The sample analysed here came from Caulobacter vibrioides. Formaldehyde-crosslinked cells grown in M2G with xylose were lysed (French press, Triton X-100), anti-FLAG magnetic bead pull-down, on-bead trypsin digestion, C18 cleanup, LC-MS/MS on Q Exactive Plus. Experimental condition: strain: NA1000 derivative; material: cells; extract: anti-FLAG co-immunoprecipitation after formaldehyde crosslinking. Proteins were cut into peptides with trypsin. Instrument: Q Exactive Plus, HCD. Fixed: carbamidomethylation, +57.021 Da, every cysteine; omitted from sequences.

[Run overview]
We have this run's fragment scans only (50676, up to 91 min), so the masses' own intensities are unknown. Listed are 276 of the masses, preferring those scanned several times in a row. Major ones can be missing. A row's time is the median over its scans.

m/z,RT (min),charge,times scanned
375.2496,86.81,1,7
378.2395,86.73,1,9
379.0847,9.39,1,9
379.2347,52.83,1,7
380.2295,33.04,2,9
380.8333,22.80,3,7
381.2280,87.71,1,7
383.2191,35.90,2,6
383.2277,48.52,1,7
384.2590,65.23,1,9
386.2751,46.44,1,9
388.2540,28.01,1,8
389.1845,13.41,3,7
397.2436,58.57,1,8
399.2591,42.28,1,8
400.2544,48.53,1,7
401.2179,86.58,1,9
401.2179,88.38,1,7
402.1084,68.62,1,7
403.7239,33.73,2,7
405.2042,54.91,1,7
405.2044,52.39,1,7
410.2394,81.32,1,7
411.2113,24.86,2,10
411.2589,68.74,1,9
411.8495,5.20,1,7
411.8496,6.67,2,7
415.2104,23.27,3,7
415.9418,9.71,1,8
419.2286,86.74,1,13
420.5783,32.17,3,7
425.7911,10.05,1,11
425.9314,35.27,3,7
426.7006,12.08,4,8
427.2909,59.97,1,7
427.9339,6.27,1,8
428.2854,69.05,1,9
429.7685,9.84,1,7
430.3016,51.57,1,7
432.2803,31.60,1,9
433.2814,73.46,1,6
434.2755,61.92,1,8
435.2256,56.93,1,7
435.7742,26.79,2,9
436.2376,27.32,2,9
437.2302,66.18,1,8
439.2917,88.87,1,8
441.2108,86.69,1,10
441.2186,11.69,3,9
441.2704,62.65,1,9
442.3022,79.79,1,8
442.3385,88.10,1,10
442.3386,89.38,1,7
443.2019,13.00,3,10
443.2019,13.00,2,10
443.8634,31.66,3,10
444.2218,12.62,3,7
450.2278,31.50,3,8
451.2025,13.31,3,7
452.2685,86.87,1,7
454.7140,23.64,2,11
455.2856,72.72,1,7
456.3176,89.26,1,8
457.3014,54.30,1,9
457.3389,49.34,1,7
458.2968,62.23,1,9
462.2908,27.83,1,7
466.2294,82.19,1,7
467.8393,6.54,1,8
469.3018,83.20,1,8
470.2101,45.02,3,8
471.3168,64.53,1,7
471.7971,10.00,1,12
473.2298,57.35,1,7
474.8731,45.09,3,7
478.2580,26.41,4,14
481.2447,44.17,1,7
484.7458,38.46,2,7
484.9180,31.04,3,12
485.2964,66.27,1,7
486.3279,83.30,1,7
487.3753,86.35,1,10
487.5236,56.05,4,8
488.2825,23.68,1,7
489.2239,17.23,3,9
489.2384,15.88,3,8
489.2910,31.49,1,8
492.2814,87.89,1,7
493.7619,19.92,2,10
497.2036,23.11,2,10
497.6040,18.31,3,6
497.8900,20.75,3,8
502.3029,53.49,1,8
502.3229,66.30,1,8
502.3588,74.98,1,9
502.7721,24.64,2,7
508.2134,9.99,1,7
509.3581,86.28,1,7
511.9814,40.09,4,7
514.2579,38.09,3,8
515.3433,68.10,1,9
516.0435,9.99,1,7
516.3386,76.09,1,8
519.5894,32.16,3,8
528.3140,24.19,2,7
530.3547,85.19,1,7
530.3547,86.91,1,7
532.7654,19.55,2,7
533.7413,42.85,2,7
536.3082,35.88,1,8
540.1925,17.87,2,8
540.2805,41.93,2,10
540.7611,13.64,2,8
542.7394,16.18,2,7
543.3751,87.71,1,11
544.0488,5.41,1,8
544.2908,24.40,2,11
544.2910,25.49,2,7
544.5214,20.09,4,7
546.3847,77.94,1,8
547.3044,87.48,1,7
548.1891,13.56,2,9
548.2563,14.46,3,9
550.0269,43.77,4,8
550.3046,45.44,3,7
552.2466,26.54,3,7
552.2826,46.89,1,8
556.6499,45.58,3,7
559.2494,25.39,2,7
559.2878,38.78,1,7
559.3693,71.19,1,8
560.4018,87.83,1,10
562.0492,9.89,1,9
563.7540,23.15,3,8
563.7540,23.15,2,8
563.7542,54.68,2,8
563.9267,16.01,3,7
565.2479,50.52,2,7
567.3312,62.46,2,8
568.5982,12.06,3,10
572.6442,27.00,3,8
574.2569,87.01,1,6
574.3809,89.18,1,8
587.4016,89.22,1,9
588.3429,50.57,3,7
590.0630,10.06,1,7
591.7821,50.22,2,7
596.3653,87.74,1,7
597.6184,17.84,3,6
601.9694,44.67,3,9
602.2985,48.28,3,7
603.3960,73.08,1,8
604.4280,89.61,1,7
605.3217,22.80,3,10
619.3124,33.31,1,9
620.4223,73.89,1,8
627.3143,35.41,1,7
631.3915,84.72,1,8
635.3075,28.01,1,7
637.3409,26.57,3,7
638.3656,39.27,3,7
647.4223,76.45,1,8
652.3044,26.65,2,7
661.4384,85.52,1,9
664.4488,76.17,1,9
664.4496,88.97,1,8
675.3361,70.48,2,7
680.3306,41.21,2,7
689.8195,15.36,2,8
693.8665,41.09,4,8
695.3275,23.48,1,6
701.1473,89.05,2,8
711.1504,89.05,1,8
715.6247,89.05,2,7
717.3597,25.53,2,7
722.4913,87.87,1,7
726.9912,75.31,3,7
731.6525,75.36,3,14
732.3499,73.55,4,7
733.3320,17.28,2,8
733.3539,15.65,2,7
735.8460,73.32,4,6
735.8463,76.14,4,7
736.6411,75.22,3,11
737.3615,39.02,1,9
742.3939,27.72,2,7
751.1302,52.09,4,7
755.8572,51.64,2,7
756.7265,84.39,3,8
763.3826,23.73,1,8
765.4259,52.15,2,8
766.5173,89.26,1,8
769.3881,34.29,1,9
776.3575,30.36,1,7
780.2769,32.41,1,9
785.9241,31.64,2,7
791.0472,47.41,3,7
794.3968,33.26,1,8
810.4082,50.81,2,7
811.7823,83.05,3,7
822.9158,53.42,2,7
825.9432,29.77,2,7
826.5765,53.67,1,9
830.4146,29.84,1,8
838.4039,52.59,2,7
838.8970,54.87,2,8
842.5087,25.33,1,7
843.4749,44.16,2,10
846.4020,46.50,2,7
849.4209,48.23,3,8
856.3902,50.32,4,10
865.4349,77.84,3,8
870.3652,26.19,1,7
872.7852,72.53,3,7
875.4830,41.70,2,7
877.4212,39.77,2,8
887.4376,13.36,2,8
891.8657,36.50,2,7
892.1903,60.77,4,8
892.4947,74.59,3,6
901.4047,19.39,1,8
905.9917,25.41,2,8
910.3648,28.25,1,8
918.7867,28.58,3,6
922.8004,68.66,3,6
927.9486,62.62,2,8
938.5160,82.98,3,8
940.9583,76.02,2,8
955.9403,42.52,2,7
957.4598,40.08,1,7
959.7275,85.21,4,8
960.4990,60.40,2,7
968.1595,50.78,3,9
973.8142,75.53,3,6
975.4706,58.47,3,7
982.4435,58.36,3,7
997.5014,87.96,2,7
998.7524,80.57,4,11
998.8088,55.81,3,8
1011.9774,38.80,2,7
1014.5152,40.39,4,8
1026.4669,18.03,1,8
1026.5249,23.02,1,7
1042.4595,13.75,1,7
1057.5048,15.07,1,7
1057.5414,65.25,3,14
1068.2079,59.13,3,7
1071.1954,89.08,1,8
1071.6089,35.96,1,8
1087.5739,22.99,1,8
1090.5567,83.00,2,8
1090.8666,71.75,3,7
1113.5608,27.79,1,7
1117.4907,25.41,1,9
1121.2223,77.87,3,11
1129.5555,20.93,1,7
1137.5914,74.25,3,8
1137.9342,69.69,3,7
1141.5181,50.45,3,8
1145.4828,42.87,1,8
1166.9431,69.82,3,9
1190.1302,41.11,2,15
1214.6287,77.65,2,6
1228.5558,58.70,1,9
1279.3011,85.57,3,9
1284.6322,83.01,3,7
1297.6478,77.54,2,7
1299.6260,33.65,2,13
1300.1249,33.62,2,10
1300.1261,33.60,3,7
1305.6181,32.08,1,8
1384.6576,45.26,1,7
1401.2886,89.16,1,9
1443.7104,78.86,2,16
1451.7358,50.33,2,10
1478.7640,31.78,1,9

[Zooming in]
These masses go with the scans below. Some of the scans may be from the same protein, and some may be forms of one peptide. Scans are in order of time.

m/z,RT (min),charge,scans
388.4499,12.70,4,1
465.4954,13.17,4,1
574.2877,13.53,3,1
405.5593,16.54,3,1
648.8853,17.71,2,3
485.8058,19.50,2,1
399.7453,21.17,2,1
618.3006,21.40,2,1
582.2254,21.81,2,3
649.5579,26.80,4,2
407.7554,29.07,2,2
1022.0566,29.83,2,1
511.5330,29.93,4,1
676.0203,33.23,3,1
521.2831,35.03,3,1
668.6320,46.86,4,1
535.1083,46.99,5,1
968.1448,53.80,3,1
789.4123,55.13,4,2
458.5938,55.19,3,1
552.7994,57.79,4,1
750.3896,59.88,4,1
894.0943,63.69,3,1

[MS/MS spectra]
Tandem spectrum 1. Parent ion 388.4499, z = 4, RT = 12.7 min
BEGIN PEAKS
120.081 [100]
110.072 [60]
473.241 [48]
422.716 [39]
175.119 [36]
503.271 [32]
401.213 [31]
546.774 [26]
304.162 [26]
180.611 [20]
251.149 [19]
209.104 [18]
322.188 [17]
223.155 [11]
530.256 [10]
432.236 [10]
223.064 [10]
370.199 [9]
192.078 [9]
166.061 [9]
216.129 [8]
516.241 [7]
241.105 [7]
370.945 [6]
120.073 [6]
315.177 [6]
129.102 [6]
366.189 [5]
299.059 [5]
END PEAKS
Candidate: AHLHFTTGRPEER, 0.99
Source protein: Bifunctional uridylyltransferase/uridylyl-removing enzyme (glnD, B8GWX0)
Peak annotations:
110.072,imm(H)
120.081,imm(F)
175.119,y1
209.104,b2
223.155,int. HL-CO
251.149,int. HL
304.162,y2
315.177,int. TGR
322.188,b3
422.716,y7²⁺
473.241,y8²⁺
530.256,y4
546.774,y9²⁺
Apparently also in the isolation window: RGFAAM(+15.99)DPER (3+), giving y3 401.213, b4 432.236, b5 503.271, y4 516.241

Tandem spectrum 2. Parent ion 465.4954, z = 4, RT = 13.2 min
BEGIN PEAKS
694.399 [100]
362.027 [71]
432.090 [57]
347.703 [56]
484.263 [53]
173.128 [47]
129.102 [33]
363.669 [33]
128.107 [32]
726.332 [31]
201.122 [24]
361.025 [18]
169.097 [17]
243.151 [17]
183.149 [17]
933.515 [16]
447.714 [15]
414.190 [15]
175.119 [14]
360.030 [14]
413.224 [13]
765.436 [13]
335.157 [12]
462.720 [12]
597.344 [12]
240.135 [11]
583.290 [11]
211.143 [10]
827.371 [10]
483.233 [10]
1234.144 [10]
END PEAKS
Candidate: VTGPYRHDPAAPIAHTR, 0.99
Source protein: 5-methylcytosine-specific restriction enzyme MRR (CCNA_00658, A0A0H3C4A5)
Peak annotations:
169.097,int. PA
173.128,a2
175.119,y1
183.149,int. PI-CO
201.122,b2
211.143,int. PI
240.135,b3-H2O
347.703,y6²⁺
413.224,y3
484.263,y4
583.290,b11²⁺
597.344,y5
694.399,y6
765.436,y7
933.515,y9

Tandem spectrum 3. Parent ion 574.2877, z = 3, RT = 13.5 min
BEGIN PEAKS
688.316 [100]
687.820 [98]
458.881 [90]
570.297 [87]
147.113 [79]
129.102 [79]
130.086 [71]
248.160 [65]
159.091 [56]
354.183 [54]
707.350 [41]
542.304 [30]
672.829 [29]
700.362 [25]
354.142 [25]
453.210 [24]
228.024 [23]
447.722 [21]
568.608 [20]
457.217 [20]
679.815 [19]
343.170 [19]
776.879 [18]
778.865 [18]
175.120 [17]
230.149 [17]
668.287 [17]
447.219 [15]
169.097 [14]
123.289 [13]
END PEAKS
Candidate: RADNIHWQHTDVTK, 0.99
Source protein: Multifunctional fusion protein (cysC, A0A0H3C9Q7)
Peak annotations:
129.102,y1-H2O
130.086,y1-NH3
147.113,y1
159.091,imm(W)
230.149,y2-H2O
248.160,y2
343.170,b3
354.142,int. HTD
354.183,b6²⁺
447.219,b7²⁺
453.210,int. HTDV
457.217,b4
542.304,a5
568.608,prec-NH3³⁺
570.297,b5
687.820,b11²⁺
688.316,b11²⁺+i
700.362,y6
707.350,b6
778.865,b13-H2O²⁺

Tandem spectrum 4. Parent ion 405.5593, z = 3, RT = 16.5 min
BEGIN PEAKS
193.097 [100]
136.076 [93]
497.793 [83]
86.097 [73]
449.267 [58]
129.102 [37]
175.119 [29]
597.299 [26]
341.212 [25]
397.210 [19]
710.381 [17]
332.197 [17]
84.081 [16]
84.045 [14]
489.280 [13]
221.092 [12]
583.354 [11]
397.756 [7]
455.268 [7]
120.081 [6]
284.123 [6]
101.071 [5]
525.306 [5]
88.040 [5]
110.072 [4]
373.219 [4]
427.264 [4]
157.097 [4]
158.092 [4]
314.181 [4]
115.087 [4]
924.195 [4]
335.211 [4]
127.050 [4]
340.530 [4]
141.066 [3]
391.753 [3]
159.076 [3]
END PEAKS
Candidate: GYPSARPIPTR, 0.99
Source protein: Homoserine kinase (thrB, B8H4W6)
Peak annotations:
86.097,imm(L/I)
136.076,imm(Y)
141.066,int. SA-H2O
158.092,y1-NH3
159.076,int. SA
175.119,y1
193.097,a2
221.092,b2
332.197,y9³⁺
373.219,y3
449.267,y8²⁺
489.280,y9-NH3²⁺
497.793,y9²⁺
583.354,y5

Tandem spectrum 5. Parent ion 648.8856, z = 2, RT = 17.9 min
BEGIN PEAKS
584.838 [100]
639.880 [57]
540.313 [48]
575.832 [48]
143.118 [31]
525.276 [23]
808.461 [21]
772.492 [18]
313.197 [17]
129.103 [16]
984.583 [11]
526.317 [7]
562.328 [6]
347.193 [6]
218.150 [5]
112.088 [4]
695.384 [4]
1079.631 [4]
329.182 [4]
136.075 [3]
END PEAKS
Candidate: GVRPDLGLK(+14.02)EAK, 0.85
Source protein: Large ribosomal subunit protein bL12 (rplL, B8GZW2)
Peak annotations:
112.088,imm(R-NH3)
129.103,a2
218.150,y2
313.197,b3
329.182,y3-H2O
347.193,y3
525.276,b5
540.313,b10²⁺
562.328,y10-NH3²⁺
575.832,b11²⁺
639.880,prec-H2O²⁺
695.384,b7
772.492,y7
808.461,b8
984.583,y9
1079.631,b10

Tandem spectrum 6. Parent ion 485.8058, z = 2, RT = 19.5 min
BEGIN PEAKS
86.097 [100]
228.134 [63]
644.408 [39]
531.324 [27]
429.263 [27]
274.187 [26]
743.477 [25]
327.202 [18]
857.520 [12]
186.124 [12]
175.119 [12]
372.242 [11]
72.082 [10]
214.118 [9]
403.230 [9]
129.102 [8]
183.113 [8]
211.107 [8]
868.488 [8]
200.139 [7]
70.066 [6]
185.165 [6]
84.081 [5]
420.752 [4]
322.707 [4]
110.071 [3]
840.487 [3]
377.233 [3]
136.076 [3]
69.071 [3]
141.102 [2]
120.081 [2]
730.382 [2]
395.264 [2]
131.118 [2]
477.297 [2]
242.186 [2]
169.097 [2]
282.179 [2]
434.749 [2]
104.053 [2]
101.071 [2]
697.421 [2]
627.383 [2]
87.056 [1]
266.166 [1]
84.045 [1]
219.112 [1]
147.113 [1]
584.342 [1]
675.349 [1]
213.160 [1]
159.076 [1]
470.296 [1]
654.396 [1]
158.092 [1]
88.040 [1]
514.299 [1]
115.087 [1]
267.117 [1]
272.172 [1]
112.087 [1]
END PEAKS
Candidate: INVIKEVR, 0.99
Source protein: Large ribosomal subunit protein bL12 (rplL, B8GZW2)
Peak annotations:
72.082,imm(V)
84.045,imm(E-H2O)
84.081,imm(K-NH3)
86.097,imm(L/I)
87.056,imm(N)
112.087,imm(R-NH3)
158.092,y1-NH3
175.119,y1
185.165,int. VI-CO
186.124,int. NV-CO
200.139,a2
211.107,b2-NH3
213.160,int. VI
214.118,int. NV
228.134,b2
242.186,int. IK
266.166,y4²⁺
274.187,y2
322.707,y5²⁺
327.202,b3
372.242,y6²⁺
403.230,y3
420.752,y7-NH3²⁺
429.263,y7²⁺
470.296,int. VIKE
477.297,prec-NH3²⁺
514.299,y4-NH3
531.324,y4
627.383,y5-NH3
644.408,y5
697.421,b6
743.477,y6
840.487,y7-NH3
857.520,y7

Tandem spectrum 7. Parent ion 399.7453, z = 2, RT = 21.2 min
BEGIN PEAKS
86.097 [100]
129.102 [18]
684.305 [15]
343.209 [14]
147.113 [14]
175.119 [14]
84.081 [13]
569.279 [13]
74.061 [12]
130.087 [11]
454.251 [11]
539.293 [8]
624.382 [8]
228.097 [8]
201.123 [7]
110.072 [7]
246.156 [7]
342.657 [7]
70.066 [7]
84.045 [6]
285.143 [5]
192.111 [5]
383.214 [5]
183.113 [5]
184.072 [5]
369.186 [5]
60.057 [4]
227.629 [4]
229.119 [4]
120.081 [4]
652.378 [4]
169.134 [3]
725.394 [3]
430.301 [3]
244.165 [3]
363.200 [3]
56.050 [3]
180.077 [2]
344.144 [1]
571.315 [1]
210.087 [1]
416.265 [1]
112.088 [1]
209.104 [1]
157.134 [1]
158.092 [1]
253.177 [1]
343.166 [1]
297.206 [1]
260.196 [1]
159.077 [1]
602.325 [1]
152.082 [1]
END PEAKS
Candidate: unidentified

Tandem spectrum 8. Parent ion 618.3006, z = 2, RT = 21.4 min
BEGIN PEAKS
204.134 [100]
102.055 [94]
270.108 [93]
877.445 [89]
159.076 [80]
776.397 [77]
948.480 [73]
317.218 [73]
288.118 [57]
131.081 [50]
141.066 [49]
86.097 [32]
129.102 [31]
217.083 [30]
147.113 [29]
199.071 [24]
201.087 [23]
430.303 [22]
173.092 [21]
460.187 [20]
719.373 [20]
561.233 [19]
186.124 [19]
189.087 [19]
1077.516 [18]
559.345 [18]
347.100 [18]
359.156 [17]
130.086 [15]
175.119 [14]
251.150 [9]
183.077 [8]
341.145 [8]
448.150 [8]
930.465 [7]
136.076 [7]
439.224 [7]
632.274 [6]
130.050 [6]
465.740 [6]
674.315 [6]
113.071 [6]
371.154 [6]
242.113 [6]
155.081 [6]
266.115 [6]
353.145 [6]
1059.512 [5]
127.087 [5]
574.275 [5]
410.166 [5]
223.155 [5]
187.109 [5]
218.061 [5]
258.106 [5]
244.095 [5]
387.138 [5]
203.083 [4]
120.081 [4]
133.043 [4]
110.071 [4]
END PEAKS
Candidate: ASEATGCEILGK, 0.99
Source protein: Cysteine synthase (CCNA_01493, A0A0H3C9I7)
Peak annotations:
86.097,imm(L/I)
102.055,imm(E)
129.102,y1-H2O
130.086,y1-NH3
131.081,a2
133.043,imm(C(cam))
141.066,b2-H2O
147.113,y1
155.081,int. AT-H2O
159.076,b2
173.092,int. AT
183.077,int. EA-H2O
186.124,y2-H2O
187.109,y2-NH3
189.087,int. SE-CO
199.071,int. SE-H2O
201.087,int. EA
204.134,y2
217.083,int. SE
218.061,int. GC
270.108,b3-H2O
288.118,b3
317.218,y3
341.145,b4-H2O
347.100,int. GCE
359.156,b4
430.303,y4
439.224,y8²⁺
448.150,int. TGCE
460.187,int. GCEI
465.740,y9-H2O²⁺
559.345,y5
719.373,y6
776.397,y7
877.445,y8
930.465,y9-H2O
948.480,y9
1059.512,y10-H2O
1077.516,y10

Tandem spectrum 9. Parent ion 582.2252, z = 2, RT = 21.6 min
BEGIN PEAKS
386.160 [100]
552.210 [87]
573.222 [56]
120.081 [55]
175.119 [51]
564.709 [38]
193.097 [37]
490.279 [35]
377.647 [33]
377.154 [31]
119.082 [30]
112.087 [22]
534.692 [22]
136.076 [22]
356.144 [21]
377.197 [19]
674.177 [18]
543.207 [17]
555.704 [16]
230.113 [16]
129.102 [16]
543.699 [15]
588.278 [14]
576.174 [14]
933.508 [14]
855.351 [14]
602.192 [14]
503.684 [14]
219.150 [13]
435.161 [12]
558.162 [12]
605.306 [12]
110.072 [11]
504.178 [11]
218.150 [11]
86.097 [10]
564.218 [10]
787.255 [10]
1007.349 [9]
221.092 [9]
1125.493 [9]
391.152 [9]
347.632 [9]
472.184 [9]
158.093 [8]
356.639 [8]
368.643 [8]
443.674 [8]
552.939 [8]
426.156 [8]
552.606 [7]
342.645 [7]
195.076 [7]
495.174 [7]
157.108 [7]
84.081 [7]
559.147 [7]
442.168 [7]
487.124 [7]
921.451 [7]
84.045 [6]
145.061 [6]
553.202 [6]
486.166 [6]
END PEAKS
Candidate: RDGYLEAMR + an iron(III) ion in place of three protons (+52.911 Da) (site open), 0.90
Source protein: SalR-family ligand-binding transcriptional regulator (CCNA_02401, A0A0H3CAD0)
Peak annotations:
86.097,imm(L/I)
112.087,imm(R-NH3)
136.076,imm(Y)
157.108,y1-H2O
158.093,y1-NH3
175.119,y1
377.197,y3
486.166,b8-H2O²⁺
495.174,b8²⁺
504.178,y8²⁺
559.147,y4
573.222,prec-H2O²⁺
588.278,b5-NH3
605.306,b5
787.255,b6
1007.349,y8

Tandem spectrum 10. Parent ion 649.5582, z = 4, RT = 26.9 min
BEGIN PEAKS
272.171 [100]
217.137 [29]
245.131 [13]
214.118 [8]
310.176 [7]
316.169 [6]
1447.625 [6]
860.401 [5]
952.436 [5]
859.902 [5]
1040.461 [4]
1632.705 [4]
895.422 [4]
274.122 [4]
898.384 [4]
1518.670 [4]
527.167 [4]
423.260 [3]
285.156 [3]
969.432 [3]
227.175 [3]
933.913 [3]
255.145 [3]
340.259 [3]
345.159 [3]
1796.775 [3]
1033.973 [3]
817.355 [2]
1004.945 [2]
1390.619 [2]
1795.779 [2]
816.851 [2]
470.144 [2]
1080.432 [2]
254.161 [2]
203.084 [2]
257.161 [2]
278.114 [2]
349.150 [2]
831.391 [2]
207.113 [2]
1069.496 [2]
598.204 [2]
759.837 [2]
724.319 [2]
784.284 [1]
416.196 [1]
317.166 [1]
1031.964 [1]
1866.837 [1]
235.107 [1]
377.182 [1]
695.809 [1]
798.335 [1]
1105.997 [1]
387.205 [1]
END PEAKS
Candidate: none found

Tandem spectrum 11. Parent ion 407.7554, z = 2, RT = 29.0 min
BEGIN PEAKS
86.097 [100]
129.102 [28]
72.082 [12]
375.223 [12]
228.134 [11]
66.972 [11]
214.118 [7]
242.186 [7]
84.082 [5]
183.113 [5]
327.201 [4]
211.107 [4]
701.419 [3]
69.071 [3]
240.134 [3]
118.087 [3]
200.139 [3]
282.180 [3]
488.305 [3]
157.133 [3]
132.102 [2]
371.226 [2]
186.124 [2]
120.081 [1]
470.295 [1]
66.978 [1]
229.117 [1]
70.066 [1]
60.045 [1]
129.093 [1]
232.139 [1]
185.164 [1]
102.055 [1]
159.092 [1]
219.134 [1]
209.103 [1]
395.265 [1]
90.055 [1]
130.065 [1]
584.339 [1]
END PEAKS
Compared with scan 6, the neutral mass is about 156.10 Da lighter. The peaks in common include that scan's b2 and b3. Moved by the same mass: that scan's y2 to 118.087 (y1 here), y4 to 375.223 (y3 here), y5 to 488.305 (y4 here), y7 to 701.419 (y6 here).
Candidate: INVIKEV, 0.95
Source protein: Large ribosomal subunit protein bL12 (rplL, B8GZW2)
Peak annotations:
72.082,imm(V)
84.082,imm(K-NH3)
86.097,imm(L/I)
102.055,imm(E)
118.087,y1
186.124,int. NV-CO
200.139,a2
211.107,b2-NH3
214.118,int. NV
228.134,b2
229.117,y2-H2O
242.186,int. IK
327.201,b3
371.226,int. IKE
375.223,y3
470.295,y4-H2O
488.305,y4
701.419,y6

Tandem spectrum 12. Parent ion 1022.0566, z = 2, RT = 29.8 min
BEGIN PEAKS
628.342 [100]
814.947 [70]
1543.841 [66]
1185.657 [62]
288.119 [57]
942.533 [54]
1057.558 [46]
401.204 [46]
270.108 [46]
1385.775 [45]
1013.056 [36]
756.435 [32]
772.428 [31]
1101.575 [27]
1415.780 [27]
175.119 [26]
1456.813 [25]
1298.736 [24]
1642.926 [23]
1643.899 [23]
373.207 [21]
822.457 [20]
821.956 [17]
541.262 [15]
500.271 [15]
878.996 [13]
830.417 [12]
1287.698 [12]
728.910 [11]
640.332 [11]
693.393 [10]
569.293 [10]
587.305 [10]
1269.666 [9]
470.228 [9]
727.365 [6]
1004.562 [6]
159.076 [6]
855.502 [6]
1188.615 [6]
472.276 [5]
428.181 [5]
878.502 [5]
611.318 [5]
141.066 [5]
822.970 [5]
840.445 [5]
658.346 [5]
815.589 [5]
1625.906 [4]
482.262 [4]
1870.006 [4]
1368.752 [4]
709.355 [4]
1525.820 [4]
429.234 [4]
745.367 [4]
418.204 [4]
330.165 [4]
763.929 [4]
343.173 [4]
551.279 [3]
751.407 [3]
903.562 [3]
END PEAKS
Candidate: ASEIVSASIKDSVKPLNER, 0.99
Source protein: PHB granule-associated protein, phasin2 (CCNA_02242, A0A0H3CBK2)
Peak annotations:
141.066,b2-H2O
159.076,b2
175.119,y1
270.108,b3-H2O
288.119,b3
330.165,int. SEI
373.207,a4
401.204,b4
418.204,y3
429.234,int. SEIV
472.276,a5
482.262,b5-H2O
500.271,b5
569.293,b6-H2O
587.305,b6
611.318,y5-NH3
628.342,y5
640.332,b7-H2O
658.346,b7
693.393,y12²⁺
727.365,b8-H2O
728.910,y13²⁺
745.367,b8
756.435,y6
772.428,y14²⁺
821.956,y15²⁺
822.457,y15²⁺+i
840.445,b9-H2O
855.502,y7
878.502,y16²⁺
942.533,y8
1013.056,prec-H2O²⁺
1057.558,y9
1101.575,b11
1185.657,y10
1188.615,b12
1269.666,b13-H2O
1287.698,b13
1298.736,y11
1368.752,y12-NH3
1385.775,y12
1415.780,b14
1456.813,y13
1525.820,y14-H2O
1543.841,y14
1625.906,b16
1642.926,y15

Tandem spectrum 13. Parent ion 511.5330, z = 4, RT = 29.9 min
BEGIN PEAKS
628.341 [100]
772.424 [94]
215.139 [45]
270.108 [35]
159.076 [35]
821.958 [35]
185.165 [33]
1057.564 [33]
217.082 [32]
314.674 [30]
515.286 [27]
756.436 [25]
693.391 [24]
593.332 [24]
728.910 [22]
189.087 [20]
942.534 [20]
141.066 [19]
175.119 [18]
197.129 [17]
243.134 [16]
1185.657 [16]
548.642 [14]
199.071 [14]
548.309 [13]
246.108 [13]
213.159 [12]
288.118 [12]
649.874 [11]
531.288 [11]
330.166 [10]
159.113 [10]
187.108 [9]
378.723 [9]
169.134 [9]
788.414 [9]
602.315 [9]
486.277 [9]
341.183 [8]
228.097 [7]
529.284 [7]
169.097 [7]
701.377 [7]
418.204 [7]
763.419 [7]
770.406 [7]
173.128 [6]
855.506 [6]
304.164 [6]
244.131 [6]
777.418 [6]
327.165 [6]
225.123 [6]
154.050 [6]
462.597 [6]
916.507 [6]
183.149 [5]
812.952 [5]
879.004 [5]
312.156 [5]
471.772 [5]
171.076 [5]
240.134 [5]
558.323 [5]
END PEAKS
Same neutral mass as scan 12, in a different charge state and at about the same time. Recurring here: scan 12's y7, y8, y9, y10, y12²⁺, y13²⁺, y14²⁺ and y15²⁺.
Candidate: ASEIVSASIKDSVKPLNER, 0.99
Source protein: PHB granule-associated protein, phasin2 (CCNA_02242, A0A0H3CBK2)
Peak annotations:
141.066,b2-H2O
159.076,b2
159.113,int. VS-CO
169.097,int. VS-H2O
175.119,y1
185.165,int. IV-CO
187.108,int. VS
189.087,int. SE-CO
199.071,int. SE-H2O
213.159,int. IV
215.139,int. EI-CO
217.082,int. SE
225.123,int. EI-H2O
228.097,int. SAS-H2O
243.134,int. EI
244.131,int. KD
246.108,int. SAS
270.108,b3-H2O
288.118,b3
304.164,y2
312.156,int. SEI-H2O
314.674,y5²⁺
330.166,int. SEI
378.723,y6²⁺
418.204,y3
462.597,y12³⁺
471.772,y8²⁺
486.277,y13³⁺
515.286,y14³⁺
529.284,y9²⁺
531.288,y4
548.309,y15³⁺
548.642,y15³⁺+i
593.332,y10²⁺
628.341,y5
649.874,y11²⁺
693.391,y12²⁺
728.910,y13²⁺
756.436,y6
763.419,y14-H2O²⁺
772.424,y14²⁺
812.952,y15-H2O²⁺
821.958,y15²⁺
855.506,y7
942.534,y8
1057.564,y9
1185.657,y10

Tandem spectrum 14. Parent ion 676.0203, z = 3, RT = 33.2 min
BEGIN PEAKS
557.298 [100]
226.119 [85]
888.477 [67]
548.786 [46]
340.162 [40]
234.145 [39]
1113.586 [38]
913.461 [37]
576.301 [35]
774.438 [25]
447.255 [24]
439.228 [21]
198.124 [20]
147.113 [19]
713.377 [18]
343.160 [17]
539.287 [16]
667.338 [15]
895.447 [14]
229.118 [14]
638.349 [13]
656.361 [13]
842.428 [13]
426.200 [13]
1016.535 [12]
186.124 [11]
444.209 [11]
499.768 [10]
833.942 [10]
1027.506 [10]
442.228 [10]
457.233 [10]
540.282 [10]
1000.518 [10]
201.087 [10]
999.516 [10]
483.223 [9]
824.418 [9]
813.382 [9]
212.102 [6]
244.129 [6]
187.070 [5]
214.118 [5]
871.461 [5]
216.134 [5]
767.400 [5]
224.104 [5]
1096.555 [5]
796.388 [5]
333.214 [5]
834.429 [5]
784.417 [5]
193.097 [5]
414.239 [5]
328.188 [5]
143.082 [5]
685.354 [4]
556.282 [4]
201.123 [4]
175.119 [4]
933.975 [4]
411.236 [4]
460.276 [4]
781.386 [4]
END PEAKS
Candidate: EAKDLVEGAPQNVVENVSK, 0.99
Source protein: Large ribosomal subunit protein bL12 (rplL, B8GZW2)
Peak annotations:
147.113,y1
186.124,int. NV-CO
187.070,int. EG
198.124,int. PQ-CO
201.087,b2
201.123,int. DL-CO
214.118,int. NV
216.134,y2-H2O
226.119,int. PQ
229.118,int. DL
234.145,y2
244.129,int. KD
328.188,int. DLV
333.214,y3
340.162,int. PQN
343.160,int. VEN
426.200,b4-H2O
439.228,int. PQNV
442.228,int. NVVE
444.209,b4
447.255,y4
457.233,b9²⁺
499.768,y9-H2O²⁺
539.287,b5-H2O
548.786,y10-NH3²⁺
557.298,b5
576.301,y5
638.349,b6-H2O
656.361,b6
667.338,b13-H2O²⁺
767.400,b7-H2O
774.438,y7
781.386,b15-H2O²⁺
824.418,b8-H2O
842.428,b8
871.461,y8-NH3
888.477,y8
895.447,b9-H2O
913.461,b9
999.516,y9-NH3
1000.518,y9-NH3+i
1016.535,y9
1096.555,y10-NH3
1113.586,y10

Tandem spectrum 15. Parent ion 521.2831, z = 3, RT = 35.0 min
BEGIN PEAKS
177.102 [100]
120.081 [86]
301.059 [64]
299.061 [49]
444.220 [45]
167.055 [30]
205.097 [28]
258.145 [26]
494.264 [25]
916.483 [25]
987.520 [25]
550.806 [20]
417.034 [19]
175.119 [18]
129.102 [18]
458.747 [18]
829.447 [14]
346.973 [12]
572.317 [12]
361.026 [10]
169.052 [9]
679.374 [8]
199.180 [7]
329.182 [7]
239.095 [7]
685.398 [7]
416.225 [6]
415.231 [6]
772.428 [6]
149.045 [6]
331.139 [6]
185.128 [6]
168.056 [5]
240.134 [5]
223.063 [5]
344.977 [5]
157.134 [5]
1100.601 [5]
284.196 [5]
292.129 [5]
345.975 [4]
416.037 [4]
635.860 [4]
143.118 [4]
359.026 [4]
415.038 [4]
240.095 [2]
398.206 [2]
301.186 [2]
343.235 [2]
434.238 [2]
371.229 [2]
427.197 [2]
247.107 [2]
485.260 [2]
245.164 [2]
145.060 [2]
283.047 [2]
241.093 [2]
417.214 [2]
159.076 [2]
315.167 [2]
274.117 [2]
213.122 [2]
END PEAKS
Candidate: GFSGLIASGSIKPGDR, 0.99
Source protein: Multifunctional fusion protein (cysC, A0A0H3C9Q7)
Peak annotations:
120.081,imm(F)
145.060,int. SG
157.134,int. IA-CO
159.076,int. AS
175.119,y1
177.102,a2
185.128,int. IA
205.097,b2
240.134,int. SGL-H2O
258.145,int. SGL
274.117,b3-H2O
284.196,int. GLI
292.129,b3
329.182,int. IASG
331.139,b4-H2O
371.229,int. SGLI
398.206,int. KPGD
415.231,y8²⁺
427.197,y4-NH3
444.220,y4
458.747,y9²⁺
485.260,y10-H2O²⁺
494.264,y10²⁺
550.806,y11²⁺
572.317,y5
635.860,y13²⁺
679.374,y14²⁺
685.398,y6
772.428,y7
829.447,y8
916.483,y9
987.520,y10
1100.601,y11

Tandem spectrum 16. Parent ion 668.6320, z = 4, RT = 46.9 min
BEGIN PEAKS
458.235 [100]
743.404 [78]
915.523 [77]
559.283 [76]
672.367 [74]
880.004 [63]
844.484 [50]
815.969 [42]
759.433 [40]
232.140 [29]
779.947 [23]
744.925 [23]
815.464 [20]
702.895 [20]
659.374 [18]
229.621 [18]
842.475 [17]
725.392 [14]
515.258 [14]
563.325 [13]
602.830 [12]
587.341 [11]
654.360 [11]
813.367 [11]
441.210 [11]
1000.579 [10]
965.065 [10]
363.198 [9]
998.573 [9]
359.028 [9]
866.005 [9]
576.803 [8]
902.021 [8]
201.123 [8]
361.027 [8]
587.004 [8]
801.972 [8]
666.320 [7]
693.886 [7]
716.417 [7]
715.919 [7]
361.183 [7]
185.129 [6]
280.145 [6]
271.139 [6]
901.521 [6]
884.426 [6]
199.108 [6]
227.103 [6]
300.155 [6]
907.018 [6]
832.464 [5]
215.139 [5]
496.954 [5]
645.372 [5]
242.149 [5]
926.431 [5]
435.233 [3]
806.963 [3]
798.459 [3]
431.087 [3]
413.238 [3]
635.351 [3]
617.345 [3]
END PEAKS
Candidate: SIPTHVILHPHTALIGAAVALTPEGR, 0.99
Source protein: Glucokinase (glk, B8GXA8)
Peak annotations:
185.129,int. AL
199.108,int. PT
201.123,b2
215.139,int. LT
227.103,int. PE
229.621,y4²⁺
232.140,y2
242.149,int. IGA
271.139,y5-H2O²⁺
280.145,y5²⁺
361.183,y3
363.198,y7-H2O²⁺
435.233,int. PTHV
441.210,y4-NH3
458.235,y4
559.283,y5
563.325,b16³⁺
587.004,b17³⁺
587.341,b17³⁺+i
617.345,b6-H2O
635.351,b6
654.360,y6-H2O
672.367,y6
693.886,b13-H2O²⁺
702.895,b13²⁺
725.392,y7-H2O
743.404,y7
759.433,b14²⁺
806.963,b15-H2O²⁺
815.969,b15²⁺
842.475,y8
844.484,b16²⁺
880.004,b17²⁺
915.523,b18²⁺
965.065,b19²⁺
998.573,b9
1000.579,b20²⁺

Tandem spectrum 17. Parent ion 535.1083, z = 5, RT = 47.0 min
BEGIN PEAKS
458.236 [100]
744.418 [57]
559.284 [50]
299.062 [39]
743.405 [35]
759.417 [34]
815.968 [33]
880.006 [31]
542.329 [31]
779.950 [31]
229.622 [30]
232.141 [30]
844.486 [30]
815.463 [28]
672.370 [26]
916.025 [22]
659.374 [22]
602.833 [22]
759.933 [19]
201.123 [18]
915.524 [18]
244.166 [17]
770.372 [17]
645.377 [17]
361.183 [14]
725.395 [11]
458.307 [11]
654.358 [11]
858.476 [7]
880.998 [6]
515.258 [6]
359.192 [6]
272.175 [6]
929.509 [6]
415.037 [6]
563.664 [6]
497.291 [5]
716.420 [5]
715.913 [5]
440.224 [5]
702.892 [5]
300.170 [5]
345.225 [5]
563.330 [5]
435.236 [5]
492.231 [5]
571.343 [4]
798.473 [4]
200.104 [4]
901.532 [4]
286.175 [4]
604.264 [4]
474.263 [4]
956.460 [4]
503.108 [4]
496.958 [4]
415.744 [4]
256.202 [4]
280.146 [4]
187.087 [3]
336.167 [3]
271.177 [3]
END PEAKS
Same neutral mass as scan 16, in a different charge state and at about the same time. Recurring here: that scan's y2, y3, y4, y4²⁺, y5, y5²⁺, y6 and y7.
Candidate: SIPTHVILHPHTALIGAAVALTPEGR, 0.90
Source protein: Glucokinase (glk, B8GXA8)
Peak annotations:
200.104,int. GAA
201.123,b2
229.622,y4²⁺
232.141,y2
280.146,y5²⁺
286.175,int. TAL
336.167,int. PTH
361.183,y3
435.236,int. PTHV
440.224,y4-H2O
458.236,y4
559.284,y5
563.330,b16³⁺
563.664,b16³⁺+i
654.358,y6-H2O
672.370,y6
702.892,b13²⁺
725.395,y7-H2O
743.405,y7
844.486,b16²⁺
880.006,b17²⁺
915.524,b18²⁺
916.025,b18²⁺+i

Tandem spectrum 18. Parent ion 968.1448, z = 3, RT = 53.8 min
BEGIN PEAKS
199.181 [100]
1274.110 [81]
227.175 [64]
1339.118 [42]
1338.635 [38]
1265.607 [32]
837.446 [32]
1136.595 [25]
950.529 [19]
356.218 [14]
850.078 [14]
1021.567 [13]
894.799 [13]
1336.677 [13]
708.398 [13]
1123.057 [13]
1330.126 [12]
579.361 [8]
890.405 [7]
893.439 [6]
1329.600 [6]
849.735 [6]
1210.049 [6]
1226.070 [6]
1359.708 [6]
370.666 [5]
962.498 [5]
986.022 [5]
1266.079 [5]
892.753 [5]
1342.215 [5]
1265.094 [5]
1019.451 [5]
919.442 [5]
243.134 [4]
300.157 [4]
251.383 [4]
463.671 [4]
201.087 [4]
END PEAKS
Candidate: LIEPTAYRGEDYGTAEDAIEEYLRK, 0.90
Source protein: Glucokinase (glk, B8GXA8)
Peak annotations:
199.181,a2
201.087,int. AE
227.175,b2
243.134,int. IE
300.157,int. DAI
356.218,b3
579.361,y4
708.398,y5
837.446,y6
849.735,y22³⁺
892.753,y23³⁺
950.529,y7
1021.567,y8
1136.595,y9
1265.094,y22-H2O²⁺
1274.110,y22²⁺
1336.677,y11
1338.635,y23²⁺

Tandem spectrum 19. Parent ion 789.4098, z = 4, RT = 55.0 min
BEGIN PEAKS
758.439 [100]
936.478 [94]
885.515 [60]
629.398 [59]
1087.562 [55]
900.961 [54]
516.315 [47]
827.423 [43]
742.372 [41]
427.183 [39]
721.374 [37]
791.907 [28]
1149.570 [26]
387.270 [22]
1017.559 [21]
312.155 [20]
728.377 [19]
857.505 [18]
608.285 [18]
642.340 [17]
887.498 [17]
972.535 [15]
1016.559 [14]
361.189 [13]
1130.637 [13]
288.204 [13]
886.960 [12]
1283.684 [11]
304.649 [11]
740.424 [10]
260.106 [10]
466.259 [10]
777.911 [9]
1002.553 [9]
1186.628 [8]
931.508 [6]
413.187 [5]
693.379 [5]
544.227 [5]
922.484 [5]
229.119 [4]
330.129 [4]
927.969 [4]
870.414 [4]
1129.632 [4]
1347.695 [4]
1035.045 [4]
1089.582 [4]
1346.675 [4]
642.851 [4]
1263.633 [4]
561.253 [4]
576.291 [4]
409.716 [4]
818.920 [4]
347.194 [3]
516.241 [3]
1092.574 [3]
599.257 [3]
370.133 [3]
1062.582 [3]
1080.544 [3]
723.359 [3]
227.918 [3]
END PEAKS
Candidate: RHGQEIPLATEGGHVAFAPVDDVEIEVLR, 0.99
Source protein: Glucokinase (glk, B8GXA8)
Peak annotations:
229.119,int. VE
288.204,y2
304.649,b5²⁺
312.155,int. PVD
330.129,int. VDD
361.189,b6²⁺
387.270,y3
409.716,b7²⁺
427.183,int. PVDD
466.259,b8²⁺
516.315,y4
608.285,b5
629.398,y5
642.340,y11²⁺
693.379,a6
721.374,b6
728.377,b21³⁺
740.424,y6-H2O
742.372,b14²⁺
758.439,y6
777.911,y14-H2O²⁺
791.907,b15²⁺
818.920,b16-NH3²⁺
827.423,b16²⁺
857.505,y7
900.961,b17²⁺
927.969,b18-NH3²⁺
931.508,b8
936.478,b18²⁺
972.535,y8
1002.553,b9
1087.562,y9
1149.570,b22²⁺
1186.628,y10
1263.633,b24²⁺
1283.684,y11
1346.675,b13

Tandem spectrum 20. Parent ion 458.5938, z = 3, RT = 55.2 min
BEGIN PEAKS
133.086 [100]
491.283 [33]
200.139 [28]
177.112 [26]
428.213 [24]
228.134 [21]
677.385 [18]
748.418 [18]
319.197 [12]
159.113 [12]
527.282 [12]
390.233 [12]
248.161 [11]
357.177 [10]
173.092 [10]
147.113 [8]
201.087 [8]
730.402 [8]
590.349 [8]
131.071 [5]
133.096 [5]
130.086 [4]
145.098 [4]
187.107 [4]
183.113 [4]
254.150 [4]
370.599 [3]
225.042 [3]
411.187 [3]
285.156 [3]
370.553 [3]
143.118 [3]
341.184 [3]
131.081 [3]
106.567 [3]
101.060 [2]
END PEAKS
Candidate: NLEAVVASVTAATK, 0.99
Source protein: PHB granule-associated protein, phasin2 (CCNA_02242, A0A0H3CBK2)
Peak annotations:
130.086,y1-NH3
145.098,int. TA-CO
147.113,y1
173.092,int. TA
187.107,y4-NH3²⁺
200.139,a2
201.087,int. EA
228.134,b2
248.161,y2
319.197,y3
357.177,b3
390.233,y4
411.187,b4-NH3
428.213,b4
491.283,y5
527.282,b5
590.349,y6
677.385,y7
730.402,y8-H2O
748.418,y8

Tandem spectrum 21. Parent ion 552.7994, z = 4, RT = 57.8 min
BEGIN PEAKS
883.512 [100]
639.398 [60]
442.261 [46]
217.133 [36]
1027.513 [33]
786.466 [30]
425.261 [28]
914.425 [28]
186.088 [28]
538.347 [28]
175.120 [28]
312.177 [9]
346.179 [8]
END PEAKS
Candidate: GGASTERPVDELLPFTLIHR, 0.90
Source protein: SalR-family ligand-binding transcriptional regulator (CCNA_02401, A0A0H3CAD0)
Peak annotations:
175.120,y1
186.088,b3
312.177,y2
346.179,int. PFT
425.261,y3
442.261,y7²⁺
538.347,y4
639.398,y5
786.466,y6
883.512,y7

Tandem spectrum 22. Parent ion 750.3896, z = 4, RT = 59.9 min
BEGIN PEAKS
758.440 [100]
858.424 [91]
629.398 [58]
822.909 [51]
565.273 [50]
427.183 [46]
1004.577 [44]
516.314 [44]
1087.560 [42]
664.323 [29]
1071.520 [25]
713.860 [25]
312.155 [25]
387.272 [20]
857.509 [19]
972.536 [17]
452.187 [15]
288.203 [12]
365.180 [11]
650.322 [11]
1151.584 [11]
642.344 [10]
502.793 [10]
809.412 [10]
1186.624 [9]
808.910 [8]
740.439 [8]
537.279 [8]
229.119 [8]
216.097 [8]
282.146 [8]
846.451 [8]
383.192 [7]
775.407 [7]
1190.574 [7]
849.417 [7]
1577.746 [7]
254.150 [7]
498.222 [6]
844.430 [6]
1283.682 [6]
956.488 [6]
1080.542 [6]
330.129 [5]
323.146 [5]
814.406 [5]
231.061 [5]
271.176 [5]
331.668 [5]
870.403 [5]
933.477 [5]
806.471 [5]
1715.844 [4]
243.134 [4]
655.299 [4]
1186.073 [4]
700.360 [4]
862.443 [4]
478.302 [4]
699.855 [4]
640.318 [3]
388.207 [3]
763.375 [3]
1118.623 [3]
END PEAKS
Relative to scan 19, this peptide measures about 156.08 Da lighter. Recurring here: scan 19's y5, y6, y7, y8, y9, y10, y11 and y11²⁺. Shifted by that mass, divided by the ion's charge: that scan's b7²⁺ to 331.668 (b6²⁺ here), b13 to 1190.574 (b12 here), b14²⁺ to 664.323 (b13²⁺ here), b15²⁺ to 713.860 (b14²⁺ here), b17²⁺ to 822.909 (b16²⁺ here).
Candidate: HGQEIPLATEGGHVAFAPVDDVEIEVLR, 0.99
Source protein: Glucokinase (glk, B8GXA8)
Peak annotations:
229.119,int. VE
231.061,int. DD
243.134,int. EI
271.176,y2-NH3
288.203,y2
312.155,int. PVD
323.146,b3
330.129,int. VDD
331.668,b6²⁺
383.192,int. APVD
387.272,y3
388.207,b7²⁺
427.183,int. PVDD
452.187,b4
516.314,y4
537.279,a5
565.273,b5
629.398,y5
642.344,y11²⁺
664.323,b13²⁺
713.860,b14²⁺
758.440,y6
775.407,b7
822.909,b16²⁺
846.451,b8
849.417,b17-H2O²⁺
857.509,y7
858.424,b17²⁺
956.488,b19²⁺
972.536,y8
1071.520,b21²⁺
1087.560,y9
1186.624,y10
1190.574,b12
1283.682,y11
1715.844,b17

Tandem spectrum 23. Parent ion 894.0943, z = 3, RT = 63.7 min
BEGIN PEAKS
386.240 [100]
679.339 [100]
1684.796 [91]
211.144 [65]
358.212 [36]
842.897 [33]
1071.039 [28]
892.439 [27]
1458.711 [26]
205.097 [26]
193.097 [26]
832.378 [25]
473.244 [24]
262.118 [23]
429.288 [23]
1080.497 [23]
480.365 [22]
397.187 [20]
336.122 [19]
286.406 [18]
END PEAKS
Candidate: GFGYDPIFVPEGHALTFGEMEPAAK, 0.90
Source protein: dITP/XTP pyrophosphatase (CC_0146, Q9ABS4)
Peak annotations:
205.097,b2
211.144,int. PI
262.118,b3
358.212,int. PIF
386.240,y4
832.378,y8
842.897,y16²⁺
892.439,y17²⁺
1071.039,y20²⁺
1080.497,y10
1458.711,y14
1684.796,y16

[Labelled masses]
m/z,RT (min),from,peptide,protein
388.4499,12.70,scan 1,AHLHFTTGRPEER,glnD
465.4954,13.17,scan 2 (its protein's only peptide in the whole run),VTGPYRHDPAAPIAHTR,5-methylcytosine-specific restriction enzyme MRR (A0A0H3C4A5) (rests on one peptide)
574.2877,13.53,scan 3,RADNIHWQHTDVTK,cysC
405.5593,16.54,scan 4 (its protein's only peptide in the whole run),GYPSARPIPTR,thrB (rests on one peptide)
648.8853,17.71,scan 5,GVRPDLGLK(+14.02)EAK,rplL
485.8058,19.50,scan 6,INVIKEVR,rplL
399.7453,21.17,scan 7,unlabelled,-
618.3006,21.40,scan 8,ASEATGCEILGK,Cysteine synthase (A0A0H3C9I7)
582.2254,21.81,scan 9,"RDGYLEAMR, carrying an iron(III) ion in place of three protons (+52.911 Da) at an undetermined site",SalR-family ligand-binding transcriptional regulator (A0A0H3CAD0)
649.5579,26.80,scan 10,unlabelled,-
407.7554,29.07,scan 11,INVIKEV,rplL
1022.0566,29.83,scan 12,ASEIVSASIKDSVKPLNER,"PHB granule-associated protein, phasin2 (A0A0H3CBK2)"
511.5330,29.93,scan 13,ASEIVSASIKDSVKPLNER,"PHB granule-associated protein, phasin2 (A0A0H3CBK2)"
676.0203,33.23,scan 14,EAKDLVEGAPQNVVENVSK,rplL
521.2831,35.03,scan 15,GFSGLIASGSIKPGDR,cysC
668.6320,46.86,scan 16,SIPTHVILHPHTALIGAAVALTPEGR,glk
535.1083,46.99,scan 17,SIPTHVILHPHTALIGAAVALTPEGR,glk
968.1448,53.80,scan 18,LIEPTAYRGEDYGTAEDAIEEYLRK,glk
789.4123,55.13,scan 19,RHGQEIPLATEGGHVAFAPVDDVEIEVLR,glk
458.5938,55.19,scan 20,NLEAVVASVTAATK,"PHB granule-associated protein, phasin2 (A0A0H3CBK2)"
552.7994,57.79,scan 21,GGASTERPVDELLPFTLIHR,SalR-family ligand-binding transcriptional regulator (A0A0H3CAD0)
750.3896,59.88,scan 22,HGQEIPLATEGGHVAFAPVDDVEIEVLR,glk
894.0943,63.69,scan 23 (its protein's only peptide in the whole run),GFGYDPIFVPEGHALTFGEMEPAAK,CC_0146 (rests on one peptide)

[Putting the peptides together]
- Scans 3 and 15: 2 peptides of Multifunctional fusion protein (cysC, A0A0H3C9Q7). These scans cover residues 258-273 and 436-449 of its 635 residues.
- Scans 5, 6, 11 and 14: 4 peptides of Large ribosomal subunit protein bL12 (rplL, B8GZW2). These scans cover residues 72-107 of its 127 residues.
- Scans 9 and 21: 2 peptides of SalR-family ligand-binding transcriptional regulator (CCNA_02401, A0A0H3CAD0). These scans cover residues 209-217 and 323-342 of its 350 residues.
- Scans 12, 13 and 20: 2 peptides of PHB granule-associated protein, phasin2 (CCNA_02242, A0A0H3CBK2). These scans cover residues 43-56 and 114-132 of its 144 residues.
- Scans 16, 17, 18, 19 and 22: 4 peptides of Glucokinase (glk, B8GXA8). These scans cover residues 34-58, 155-183 and 302-327 of its 331 residues.